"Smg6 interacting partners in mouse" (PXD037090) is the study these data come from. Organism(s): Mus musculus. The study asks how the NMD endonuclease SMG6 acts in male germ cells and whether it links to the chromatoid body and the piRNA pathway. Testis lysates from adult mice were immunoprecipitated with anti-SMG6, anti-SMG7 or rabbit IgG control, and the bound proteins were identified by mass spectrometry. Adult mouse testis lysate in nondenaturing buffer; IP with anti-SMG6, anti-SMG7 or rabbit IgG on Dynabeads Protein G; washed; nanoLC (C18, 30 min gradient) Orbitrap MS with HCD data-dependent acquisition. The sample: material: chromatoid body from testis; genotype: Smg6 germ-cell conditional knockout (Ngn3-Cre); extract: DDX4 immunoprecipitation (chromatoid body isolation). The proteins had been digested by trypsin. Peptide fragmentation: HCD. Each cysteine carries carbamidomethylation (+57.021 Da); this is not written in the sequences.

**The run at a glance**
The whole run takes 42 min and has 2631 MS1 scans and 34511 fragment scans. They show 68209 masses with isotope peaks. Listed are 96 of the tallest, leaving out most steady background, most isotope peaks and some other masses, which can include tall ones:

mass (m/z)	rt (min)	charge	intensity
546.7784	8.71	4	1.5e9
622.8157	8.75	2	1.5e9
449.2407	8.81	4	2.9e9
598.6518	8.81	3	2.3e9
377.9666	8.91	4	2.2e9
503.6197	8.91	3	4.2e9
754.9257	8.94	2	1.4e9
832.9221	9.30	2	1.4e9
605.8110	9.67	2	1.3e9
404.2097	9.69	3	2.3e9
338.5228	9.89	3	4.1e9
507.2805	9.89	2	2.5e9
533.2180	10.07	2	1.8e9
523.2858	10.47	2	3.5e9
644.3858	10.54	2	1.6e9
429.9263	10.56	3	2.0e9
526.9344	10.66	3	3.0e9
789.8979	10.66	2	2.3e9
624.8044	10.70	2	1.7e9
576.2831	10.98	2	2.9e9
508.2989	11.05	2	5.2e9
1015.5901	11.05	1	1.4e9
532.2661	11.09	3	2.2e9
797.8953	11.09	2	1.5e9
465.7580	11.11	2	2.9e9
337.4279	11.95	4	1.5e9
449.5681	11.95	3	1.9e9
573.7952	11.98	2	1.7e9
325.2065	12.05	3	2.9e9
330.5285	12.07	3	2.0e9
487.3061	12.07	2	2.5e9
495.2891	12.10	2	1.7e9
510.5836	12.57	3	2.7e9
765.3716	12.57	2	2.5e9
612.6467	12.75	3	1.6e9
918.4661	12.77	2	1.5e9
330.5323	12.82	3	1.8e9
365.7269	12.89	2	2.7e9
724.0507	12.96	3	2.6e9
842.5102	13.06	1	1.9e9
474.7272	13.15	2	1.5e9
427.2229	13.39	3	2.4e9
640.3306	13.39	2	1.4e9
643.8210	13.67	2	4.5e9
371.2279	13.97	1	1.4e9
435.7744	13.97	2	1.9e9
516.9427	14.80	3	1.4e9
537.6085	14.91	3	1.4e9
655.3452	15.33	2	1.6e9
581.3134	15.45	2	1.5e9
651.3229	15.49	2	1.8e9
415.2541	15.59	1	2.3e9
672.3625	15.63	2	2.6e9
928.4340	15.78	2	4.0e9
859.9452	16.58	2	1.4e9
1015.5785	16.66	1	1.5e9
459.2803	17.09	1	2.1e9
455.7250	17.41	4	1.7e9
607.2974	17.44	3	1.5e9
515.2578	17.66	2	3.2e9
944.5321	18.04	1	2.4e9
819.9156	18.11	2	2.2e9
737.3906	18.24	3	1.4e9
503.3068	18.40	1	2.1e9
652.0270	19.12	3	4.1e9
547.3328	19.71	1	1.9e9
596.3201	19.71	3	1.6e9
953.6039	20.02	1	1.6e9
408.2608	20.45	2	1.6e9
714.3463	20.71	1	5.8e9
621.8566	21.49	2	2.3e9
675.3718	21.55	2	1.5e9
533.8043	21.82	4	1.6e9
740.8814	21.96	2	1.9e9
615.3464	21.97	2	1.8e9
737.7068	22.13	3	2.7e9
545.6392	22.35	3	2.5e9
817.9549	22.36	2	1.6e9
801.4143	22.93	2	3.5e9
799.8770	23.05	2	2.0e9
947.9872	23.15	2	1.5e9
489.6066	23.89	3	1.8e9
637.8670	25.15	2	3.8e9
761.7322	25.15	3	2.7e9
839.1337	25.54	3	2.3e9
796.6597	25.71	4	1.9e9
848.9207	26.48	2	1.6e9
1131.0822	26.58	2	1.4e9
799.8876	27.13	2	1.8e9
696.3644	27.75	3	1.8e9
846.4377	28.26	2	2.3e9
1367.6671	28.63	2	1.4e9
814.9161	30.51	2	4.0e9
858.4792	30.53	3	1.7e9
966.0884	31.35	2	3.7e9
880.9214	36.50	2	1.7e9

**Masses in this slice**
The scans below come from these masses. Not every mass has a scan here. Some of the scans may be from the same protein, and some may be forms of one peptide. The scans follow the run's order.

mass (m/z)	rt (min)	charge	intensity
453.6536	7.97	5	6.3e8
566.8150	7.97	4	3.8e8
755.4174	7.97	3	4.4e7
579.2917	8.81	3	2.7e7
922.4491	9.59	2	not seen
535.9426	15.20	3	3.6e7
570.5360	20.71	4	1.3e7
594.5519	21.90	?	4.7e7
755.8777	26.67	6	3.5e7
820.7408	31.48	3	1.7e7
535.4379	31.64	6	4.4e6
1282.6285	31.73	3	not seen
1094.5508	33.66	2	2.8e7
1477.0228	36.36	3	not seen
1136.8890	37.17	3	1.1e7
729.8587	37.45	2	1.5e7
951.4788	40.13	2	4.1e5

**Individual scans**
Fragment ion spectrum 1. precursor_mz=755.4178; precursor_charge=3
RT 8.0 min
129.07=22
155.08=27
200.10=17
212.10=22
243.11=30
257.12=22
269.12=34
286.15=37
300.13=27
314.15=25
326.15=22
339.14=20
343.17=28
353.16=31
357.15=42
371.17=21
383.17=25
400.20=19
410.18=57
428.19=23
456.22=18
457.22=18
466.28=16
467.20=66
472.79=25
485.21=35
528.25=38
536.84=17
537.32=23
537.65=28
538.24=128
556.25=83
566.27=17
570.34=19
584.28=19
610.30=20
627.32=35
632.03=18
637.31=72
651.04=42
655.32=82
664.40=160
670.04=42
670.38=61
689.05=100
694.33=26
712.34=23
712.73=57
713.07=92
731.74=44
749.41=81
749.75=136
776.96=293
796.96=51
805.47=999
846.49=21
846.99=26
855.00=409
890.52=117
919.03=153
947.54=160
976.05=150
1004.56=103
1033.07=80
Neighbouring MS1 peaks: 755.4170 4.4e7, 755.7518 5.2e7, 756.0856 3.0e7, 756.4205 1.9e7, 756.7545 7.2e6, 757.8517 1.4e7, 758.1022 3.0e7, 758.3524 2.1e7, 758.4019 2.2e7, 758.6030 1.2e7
Marked peaks: 805.47 = y15++; 855.00 = y16++; 776.96 = y14++; 947.54 = y19++; 664.40 = y12++; 919.03 = y18++; 976.05 = y20++; 749.75 = precursor-NH3+++; 538.24 = b9-H2O; 890.52 = y17++; 1004.56 = y21++; 689.05 = y22+++; 713.07 = y23+++ 13C; 556.25 = b9; 655.32 = b10; 749.41 = precursor-H2O+++; 1033.07 = y22++; 637.31 = b10-H2O; 467.20 = b8-H2O; 410.18 = b7-H2O; 712.73 = y23+++; 796.96 = y15-NH3++; 731.74 = y24+++; 528.25 = a9; 286.15 = a5; 485.21 = b8; 627.32 = a10; 353.16 = b6-H2O; 243.11 = GAGG internal; 343.17 = a6; 155.08 = GP internal; 846.99 = y16-NH3++ 13C; 694.33 = b11-H2O; 472.79 = y8++; 314.15 = b5; 712.34 = b11; 428.19 = b7; 129.07 = b2; 257.12 = b4; 846.49 = y16-NH3++; 371.17 = b6; 400.20 = a7; 457.22 = a8; 200.10 = b3; 536.84 = y9++; 466.28 = y4
Best candidate: AGAGGGGGAVGPQPSAKPRPKPPPR
Reliability: 99%
Competing matches: -
Source protein: Centromere protein V (Cenpv, Q9CXS4)

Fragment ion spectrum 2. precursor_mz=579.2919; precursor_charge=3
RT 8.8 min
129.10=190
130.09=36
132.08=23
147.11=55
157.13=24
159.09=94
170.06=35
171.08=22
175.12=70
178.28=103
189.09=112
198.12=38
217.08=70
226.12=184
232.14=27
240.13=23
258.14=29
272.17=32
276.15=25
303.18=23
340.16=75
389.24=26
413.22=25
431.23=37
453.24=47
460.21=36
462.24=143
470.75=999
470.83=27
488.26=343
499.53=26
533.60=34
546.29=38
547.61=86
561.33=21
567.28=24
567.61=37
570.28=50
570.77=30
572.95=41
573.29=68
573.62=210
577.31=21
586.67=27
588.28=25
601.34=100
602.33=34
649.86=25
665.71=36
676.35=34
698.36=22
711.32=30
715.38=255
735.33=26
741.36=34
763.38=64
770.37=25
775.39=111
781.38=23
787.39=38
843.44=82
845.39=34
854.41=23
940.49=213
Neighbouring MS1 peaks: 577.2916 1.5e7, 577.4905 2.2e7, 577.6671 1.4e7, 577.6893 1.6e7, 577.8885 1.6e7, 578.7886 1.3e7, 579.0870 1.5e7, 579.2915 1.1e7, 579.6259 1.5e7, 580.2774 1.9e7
Marked peaks: 573.62 = precursor-NH3+++; 129.10 = y1-H2O; 775.39 = y15++; 159.09 = immonium W; 573.29 = precursor-H2O+++; 763.38 = y7; 147.11 = y1; 130.09 = y1-NH3; 845.39 = b8; 676.35 = y6; 258.14 = y2-H2O; 389.24 = y3; 276.15 = y2; 588.28 = b11++; 567.28 = b5-NH3; 561.33 = y5
Best candidate: WGSRPSSSKSDTALEK
Reliability: 99%
Competing matches: -
Source protein: Centrosomal protein of 55 kDa (Cep55, Q8BT07)

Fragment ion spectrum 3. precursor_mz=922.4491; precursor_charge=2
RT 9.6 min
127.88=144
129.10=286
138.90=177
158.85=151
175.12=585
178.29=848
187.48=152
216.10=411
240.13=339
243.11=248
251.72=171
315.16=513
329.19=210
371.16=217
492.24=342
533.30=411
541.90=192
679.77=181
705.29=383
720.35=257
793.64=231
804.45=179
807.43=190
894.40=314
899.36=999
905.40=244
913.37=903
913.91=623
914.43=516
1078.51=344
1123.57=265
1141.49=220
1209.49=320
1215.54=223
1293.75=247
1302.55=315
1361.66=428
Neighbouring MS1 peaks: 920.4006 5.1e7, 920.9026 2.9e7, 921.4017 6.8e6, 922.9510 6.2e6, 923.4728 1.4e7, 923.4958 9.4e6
Marked peaks: 175.12 = y1; 315.16 = b3; 216.10 = b2; 533.30 = y5; 1078.51 = y10
Best candidate: TNVINSHTNQSDGSTLR
Reliability: 90%
Competing matches: -
Source protein: E3 ubiquitin-protein ligase RNF6 (Rnf6, Q9DBU5)

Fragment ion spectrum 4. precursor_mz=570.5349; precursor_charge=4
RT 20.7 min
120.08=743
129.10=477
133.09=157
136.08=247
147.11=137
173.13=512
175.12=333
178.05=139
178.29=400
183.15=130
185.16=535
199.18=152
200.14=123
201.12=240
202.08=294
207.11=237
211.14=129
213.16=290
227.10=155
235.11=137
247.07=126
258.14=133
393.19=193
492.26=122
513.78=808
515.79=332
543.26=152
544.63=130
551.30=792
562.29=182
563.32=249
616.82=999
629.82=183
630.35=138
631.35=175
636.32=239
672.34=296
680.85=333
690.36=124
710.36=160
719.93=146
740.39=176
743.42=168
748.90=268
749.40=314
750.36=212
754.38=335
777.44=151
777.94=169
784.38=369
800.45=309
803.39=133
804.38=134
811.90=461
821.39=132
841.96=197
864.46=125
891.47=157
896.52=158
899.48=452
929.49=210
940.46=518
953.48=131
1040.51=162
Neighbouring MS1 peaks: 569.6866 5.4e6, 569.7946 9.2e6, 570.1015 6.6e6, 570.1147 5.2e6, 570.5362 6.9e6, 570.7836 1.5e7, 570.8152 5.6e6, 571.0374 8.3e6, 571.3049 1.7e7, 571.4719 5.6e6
Marked peaks: -
Best candidate: unidentified

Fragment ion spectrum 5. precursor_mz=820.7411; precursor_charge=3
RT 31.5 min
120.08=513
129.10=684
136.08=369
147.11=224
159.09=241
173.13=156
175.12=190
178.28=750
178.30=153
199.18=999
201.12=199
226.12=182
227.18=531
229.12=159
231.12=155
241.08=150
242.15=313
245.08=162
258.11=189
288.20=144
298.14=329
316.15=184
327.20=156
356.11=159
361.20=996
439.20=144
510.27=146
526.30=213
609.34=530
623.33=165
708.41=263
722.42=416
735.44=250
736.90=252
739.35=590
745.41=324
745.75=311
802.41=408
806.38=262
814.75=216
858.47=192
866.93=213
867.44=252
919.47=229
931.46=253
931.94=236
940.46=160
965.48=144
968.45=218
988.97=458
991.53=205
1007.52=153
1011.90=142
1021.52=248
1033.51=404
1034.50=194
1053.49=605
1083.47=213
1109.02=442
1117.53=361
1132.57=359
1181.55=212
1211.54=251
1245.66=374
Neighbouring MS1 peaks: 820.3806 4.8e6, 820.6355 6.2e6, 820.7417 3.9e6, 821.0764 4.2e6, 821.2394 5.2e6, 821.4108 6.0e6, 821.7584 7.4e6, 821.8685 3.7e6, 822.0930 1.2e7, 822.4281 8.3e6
Marked peaks: 199.18 = a2; 361.20 = y2; 1053.49 = y17++; 227.18 = b2; 988.97 = y16++; 1109.02 = y18-NH3++; 802.41 = y13++; 1033.51 = y8; 1245.66 = y10; 1117.53 = y18++; 1132.57 = y9; 242.15 = LQ internal; 806.38 = y6; 931.46 = y15++; 736.90 = y12++; 159.09 = immonium W; 919.47 = y7; 814.75 = precursor-H2O+++; 866.93 = y14++; 201.12 = LS internal; 175.12 = y1; 258.11 = QE internal; 623.33 = y10++; 245.08 = ED internal; 173.13 = LS-CO internal; 327.20 = LVN internal
Best candidate: LLQEDEEMNILVNLSKDDWR
Reliability: 99%
Competing matches: -
Source protein: Dual specificity calcium/calmodulin-dependent 3',5'-cyclic nucleotide phosphodiesterase 1C (Pde1c, Q64338)

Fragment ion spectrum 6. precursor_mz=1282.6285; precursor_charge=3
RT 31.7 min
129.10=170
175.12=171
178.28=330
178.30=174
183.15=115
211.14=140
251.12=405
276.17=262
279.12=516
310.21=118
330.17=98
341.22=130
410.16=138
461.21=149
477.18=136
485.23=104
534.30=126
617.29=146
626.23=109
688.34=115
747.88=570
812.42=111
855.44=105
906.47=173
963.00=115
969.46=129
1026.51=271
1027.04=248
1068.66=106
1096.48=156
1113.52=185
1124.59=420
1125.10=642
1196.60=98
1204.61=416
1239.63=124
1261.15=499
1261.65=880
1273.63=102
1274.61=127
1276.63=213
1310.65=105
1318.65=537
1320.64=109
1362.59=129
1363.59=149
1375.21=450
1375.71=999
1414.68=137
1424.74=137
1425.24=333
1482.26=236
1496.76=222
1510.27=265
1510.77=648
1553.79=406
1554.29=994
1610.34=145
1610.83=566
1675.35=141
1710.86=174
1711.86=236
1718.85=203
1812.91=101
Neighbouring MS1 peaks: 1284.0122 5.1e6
Marked peaks: 1375.71 = y24++ 13C; 1554.29 = y28++; 1261.65 = y22++ 13C; 1510.77 = y27++; 1125.10 = y20++ 13C; 747.88 = y12++; 1610.83 = y29++; 1318.65 = y23++; 279.12 = b2; 1261.15 = y22++; 1375.21 = y24++; 1124.59 = y20++; 1204.61 = y21++; 251.12 = a2; 1425.24 = y25++ 13C; 276.17 = y2; 1482.26 = y26++; 1276.63 = precursor-H2O+++; 1718.85 = y31++; 175.12 = y1; 1675.35 = y30++; 410.16 = b3; 1424.74 = y25++; 341.22 = VGAL internal; 688.34 = y5; 626.23 = b5; 855.44 = y14++; 330.17 = SEL internal
Best candidate: MFMSELSGN[+0.9840]VIDICPVGALTSKPYAFTARPWETR
Reliability: 40%
Competing matches: -
Source protein: NADH-ubiquinone oxidoreductase 75 kDa subunit, mitochondrial (Ndufs1, Q91VD9), if the peptide is right

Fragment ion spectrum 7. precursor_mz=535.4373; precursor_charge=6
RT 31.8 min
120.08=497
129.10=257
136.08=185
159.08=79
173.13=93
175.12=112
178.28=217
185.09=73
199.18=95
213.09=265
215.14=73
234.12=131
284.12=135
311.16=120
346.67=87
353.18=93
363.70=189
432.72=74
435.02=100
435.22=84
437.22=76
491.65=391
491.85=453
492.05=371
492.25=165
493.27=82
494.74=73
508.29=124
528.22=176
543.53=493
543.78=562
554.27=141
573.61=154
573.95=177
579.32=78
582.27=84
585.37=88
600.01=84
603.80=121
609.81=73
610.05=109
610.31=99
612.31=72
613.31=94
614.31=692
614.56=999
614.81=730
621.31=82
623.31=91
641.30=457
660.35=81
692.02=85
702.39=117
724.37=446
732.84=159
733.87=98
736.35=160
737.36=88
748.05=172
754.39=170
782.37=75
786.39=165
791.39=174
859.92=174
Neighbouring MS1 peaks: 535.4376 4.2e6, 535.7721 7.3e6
Marked peaks: 120.08 = immonium F; 641.30 = b5; 724.37 = y18+++; 573.95 = y14+++ 13C; 528.22 = b4; 859.92 = y14++; 791.39 = y13++; 748.05 = y19+++; 754.39 = b6; 786.39 = y20+++; 736.35 = y6; 573.61 = y14+++; 554.27 = y9++; 284.12 = PDA internal; 234.12 = a2; 603.80 = y10++; 311.16 = y5++; 175.12 = y1; 733.87 = y12++; 613.31 = a5; 623.31 = PDAPEL internal; 737.36 = b6-NH3; 692.02 = y17+++; 621.31 = y5; 660.35 = y11++; 432.72 = y7++
Best candidate: NFEHLIPDAPELIHDFLVNEKDASCKR
Reliability: 99%
Competing matches: -
Source protein: Coatomer subunit beta (Copb1, Q9JIF7)

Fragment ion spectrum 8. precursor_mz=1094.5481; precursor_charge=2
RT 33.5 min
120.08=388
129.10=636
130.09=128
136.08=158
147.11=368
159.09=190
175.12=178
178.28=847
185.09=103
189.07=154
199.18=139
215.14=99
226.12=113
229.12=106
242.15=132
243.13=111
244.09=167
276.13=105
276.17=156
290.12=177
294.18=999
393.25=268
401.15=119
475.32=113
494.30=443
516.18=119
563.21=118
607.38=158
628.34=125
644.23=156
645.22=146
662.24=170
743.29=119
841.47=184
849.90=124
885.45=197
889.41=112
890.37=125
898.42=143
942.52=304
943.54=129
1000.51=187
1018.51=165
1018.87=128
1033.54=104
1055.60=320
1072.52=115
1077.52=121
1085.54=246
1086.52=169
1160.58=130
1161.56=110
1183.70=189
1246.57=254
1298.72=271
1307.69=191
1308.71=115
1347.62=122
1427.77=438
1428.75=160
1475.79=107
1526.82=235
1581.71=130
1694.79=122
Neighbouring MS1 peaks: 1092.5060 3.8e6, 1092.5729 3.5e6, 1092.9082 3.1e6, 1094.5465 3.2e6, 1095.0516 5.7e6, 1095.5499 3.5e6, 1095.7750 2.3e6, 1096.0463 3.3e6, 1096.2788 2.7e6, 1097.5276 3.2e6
Marked peaks: 294.18 = y2; 129.10 = y1-H2O; 494.30 = y4; 1427.77 = y12; 120.08 = immonium F; 147.11 = y1; 1055.60 = y9; 942.52 = y8; 1298.72 = y11; 393.25 = y3; 1246.57 = b11; 1085.54 = precursor-H2O++; 1526.82 = y13; 1183.70 = y10; 1000.51 = y17++; 841.47 = y7; 290.12 = b3; 662.24 = b6; 244.09 = EN internal; 607.38 = y5; 276.17 = y2-H2O; 644.23 = b6-H2O; 189.07 = b2; 645.22 = b6-NH3; 898.42 = b16++; 1581.71 = b14; 130.09 = y1-NH3; 890.37 = b8; 1347.62 = b12; 1694.79 = b15; 401.15 = b4-H2O; 743.29 = b7-H2O; 516.18 = b5-NH3; 889.41 = b16-H2O++; 229.12 = EV internal; 215.14 = LT internal
Best candidate: GMTENEVEDKLTSFITVFK
Reliability: 99%
Competing matches: -
Source protein: Cullin-2 (Cul2, Q9D4H8)

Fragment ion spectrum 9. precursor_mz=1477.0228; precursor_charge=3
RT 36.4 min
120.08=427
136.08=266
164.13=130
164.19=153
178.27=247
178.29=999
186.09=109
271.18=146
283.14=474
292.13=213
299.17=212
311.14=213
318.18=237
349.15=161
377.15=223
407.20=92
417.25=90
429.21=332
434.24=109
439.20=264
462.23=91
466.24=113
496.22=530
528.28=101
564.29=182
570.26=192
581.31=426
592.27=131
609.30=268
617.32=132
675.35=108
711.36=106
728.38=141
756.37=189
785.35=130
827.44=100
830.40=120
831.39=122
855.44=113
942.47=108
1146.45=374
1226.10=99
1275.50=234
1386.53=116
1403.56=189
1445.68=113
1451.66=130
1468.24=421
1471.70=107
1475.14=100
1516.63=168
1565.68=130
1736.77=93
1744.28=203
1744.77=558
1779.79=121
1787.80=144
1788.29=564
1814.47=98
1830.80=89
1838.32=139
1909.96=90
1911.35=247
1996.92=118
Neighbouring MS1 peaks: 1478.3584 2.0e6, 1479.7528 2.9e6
Marked peaks: 1788.29 = y30++ 13C; 1744.77 = y29++ 13C; 496.22 = b4; 283.14 = a2; 120.08 = immonium F; 581.31 = a5; 1146.45 = y9; 609.30 = b5; 136.08 = immonium Y; 439.20 = b3; 318.18 = GIF internal; 1275.50 = y10; 311.14 = b2; 299.17 = QGI internal; 1744.28 = y29++; 570.26 = y4; 756.37 = b6; 1403.56 = y11; 1516.63 = y12; 349.15 = YQG internal; 1787.80 = y30++; 728.38 = a6; 592.27 = b5-NH3; 785.35 = y6; 1565.68 = y26++; 1386.53 = y11-NH3; 855.44 = b7; 942.47 = b8; 407.20 = y3; 462.23 = YQGI internal; 417.25 = GIFV internal; 1830.80 = y15
Best candidate: FYQGIFVSPFLTETGEYYKQEASNLLQESNCSQYMEK
Reliability: 90%
Competing matches: -
Source protein: Cullin-2 (Cul2, Q9D4H8)

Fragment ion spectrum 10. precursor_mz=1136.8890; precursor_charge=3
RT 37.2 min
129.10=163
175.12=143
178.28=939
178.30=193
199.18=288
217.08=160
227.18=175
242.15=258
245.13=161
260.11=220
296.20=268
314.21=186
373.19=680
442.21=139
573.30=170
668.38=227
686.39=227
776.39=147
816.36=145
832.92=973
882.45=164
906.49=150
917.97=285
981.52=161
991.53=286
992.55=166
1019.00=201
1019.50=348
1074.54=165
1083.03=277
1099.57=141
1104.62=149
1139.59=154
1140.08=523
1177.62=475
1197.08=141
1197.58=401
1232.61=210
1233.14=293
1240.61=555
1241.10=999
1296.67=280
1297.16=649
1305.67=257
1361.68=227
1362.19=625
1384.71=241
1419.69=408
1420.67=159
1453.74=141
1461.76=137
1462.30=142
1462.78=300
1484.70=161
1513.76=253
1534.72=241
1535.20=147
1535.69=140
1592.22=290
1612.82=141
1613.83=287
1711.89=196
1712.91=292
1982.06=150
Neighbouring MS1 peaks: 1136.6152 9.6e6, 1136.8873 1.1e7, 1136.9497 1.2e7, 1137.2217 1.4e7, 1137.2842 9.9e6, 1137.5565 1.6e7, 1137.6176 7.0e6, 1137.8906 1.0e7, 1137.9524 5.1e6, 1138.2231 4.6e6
Marked peaks: 1241.10 = y22++ 13C; 832.92 = y14++; 1297.16 = y23++; 1240.61 = y22++; 1019.50 = y18++ 13C; 199.18 = a2; 917.97 = y16++; 1083.03 = y19++; 1361.68 = y24++; 1019.00 = y18++; 314.21 = a3; 227.18 = b2; 1074.54 = y19-NH3++; 882.45 = y15++; 1484.70 = b27-H2O++; 981.52 = y8; 1139.59 = y20++; 816.36 = b7; 175.12 = y1; 1197.08 = y21++
Best candidate: LLDTEDELSDIQSDAVPSEVRDWLASTFTR
Reliability: 90%
Competing matches: -
Source protein: Dual specificity calcium/calmodulin-dependent 3',5'-cyclic nucleotide phosphodiesterase 1C (Pde1c, Q64338)
Probably mixed in: LMQLSLIQQGTVDGIVVVESGHLTLENCLLK, 3+, precursor 1136.62. Ions: 245.13 = b2; 373.19 = b3; 573.30 = b5; 686.39 = b6; 776.39 = y6; 1513.76 = y13; 1612.82 = y14

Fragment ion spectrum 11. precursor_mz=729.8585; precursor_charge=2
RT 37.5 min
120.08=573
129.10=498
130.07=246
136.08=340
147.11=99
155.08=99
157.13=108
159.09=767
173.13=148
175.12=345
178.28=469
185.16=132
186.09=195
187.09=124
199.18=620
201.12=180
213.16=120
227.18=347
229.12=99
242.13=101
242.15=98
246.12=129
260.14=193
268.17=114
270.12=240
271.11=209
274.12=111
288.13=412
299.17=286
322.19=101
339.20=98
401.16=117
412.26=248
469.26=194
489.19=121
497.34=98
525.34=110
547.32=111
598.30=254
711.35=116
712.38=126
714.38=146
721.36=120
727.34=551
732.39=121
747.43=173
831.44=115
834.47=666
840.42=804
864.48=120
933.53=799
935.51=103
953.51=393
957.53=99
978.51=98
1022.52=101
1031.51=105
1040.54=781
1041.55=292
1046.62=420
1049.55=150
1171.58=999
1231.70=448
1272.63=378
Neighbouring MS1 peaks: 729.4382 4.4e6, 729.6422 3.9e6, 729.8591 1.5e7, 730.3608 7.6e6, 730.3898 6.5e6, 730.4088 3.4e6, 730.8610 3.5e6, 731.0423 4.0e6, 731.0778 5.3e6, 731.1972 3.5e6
Marked peaks: 1171.58 = y9; 840.42 = y6; 1040.54 = y8; 159.09 = immonium W; 199.18 = LL-CO internal; 120.08 = immonium F; 727.34 = y5; 288.13 = b2; 953.51 = y7; 1272.63 = y10; 227.18 = LL internal; 175.12 = y1; 598.30 = y4; 270.12 = b2-H2O; 469.26 = y3; 260.14 = a2; 201.12 = SL internal; 173.13 = SL-CO internal; 401.16 = b3-H2O; 322.19 = y2; 1022.52 = y8-H2O
Best candidate: WTMSLLEEFFR
Reliability: 99%
Competing matches: -
Source protein: Dual specificity calcium/calmodulin-dependent 3',5'-cyclic nucleotide phosphodiesterase 1C (Pde1c, Q64338)

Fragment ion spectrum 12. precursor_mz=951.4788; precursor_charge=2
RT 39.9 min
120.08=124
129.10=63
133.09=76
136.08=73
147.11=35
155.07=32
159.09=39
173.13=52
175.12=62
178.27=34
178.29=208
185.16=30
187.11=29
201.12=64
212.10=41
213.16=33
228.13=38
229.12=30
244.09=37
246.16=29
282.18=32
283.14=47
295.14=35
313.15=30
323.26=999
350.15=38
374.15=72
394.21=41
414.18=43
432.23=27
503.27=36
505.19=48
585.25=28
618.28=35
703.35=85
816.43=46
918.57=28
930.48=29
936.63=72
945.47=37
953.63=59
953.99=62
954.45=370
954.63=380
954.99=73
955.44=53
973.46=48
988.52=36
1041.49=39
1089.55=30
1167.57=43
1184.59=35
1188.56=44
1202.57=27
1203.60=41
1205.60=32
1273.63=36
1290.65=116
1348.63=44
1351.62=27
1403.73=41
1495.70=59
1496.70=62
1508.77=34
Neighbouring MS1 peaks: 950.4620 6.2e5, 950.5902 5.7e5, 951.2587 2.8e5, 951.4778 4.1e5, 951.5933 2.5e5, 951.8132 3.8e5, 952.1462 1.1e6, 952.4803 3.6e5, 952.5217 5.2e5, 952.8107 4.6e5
Marked peaks: 703.35 = y6; 175.12 = y1; 816.43 = y7; 988.52 = y9
Best candidate: KQCQQLQTAIAEAEQR
Reliability: 90%
Competing matches: -

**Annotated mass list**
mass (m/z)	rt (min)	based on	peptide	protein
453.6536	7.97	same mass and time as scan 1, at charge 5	AGAGGGGGAVGPQPSAKPRPKPPPR	Cenpv
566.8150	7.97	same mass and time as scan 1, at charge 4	AGAGGGGGAVGPQPSAKPRPKPPPR	Cenpv
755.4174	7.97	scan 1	AGAGGGGGAVGPQPSAKPRPKPPPR	Cenpv
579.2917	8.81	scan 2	WGSRPSSSKSDTALEK	Cep55
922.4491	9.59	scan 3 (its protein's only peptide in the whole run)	TNVINSHTNQSDGSTLR	Rnf6 (rests on one peptide)
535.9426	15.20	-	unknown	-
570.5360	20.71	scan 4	unknown	-
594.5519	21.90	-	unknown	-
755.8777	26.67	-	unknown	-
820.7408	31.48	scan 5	LLQEDEEMNILVNLSKDDWR	Pde1c
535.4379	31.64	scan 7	NFEHLIPDAPELIHDFLVNEKDASCKR	Copb1
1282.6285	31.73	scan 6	MFMSELSGN[+0.9840]VIDICPVGALTSKPYAFTARPWETR (only a guess)	Ndufs1, if the peptide is right
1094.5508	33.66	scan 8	GMTENEVEDKLTSFITVFK	Cul2
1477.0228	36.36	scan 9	FYQGIFVSPFLTETGEYYKQEASNLLQESNCSQYMEK	Cul2
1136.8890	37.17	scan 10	LLDTEDELSDIQSDAVPSEVRDWLASTFTR	Pde1c
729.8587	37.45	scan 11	WTMSLLEEFFR	Pde1c
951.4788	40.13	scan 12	KQCQQLQTAIAEAEQR	-

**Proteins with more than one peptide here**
- Scans 5, 10 and 11: 3 peptides of Dual specificity calcium/calmodulin-dependent 3',5'-cyclic nucleotide phosphodiesterase 1C (Pde1c, Q64338). These scans cover residues 83-112, 308-327 and 390-400 of its 706 residues.
- Scans 8 and 9: 2 peptides of Cullin-2 (Cul2, Q9D4H8). These scans cover residues 202-238 and 405-423 of its 745 residues.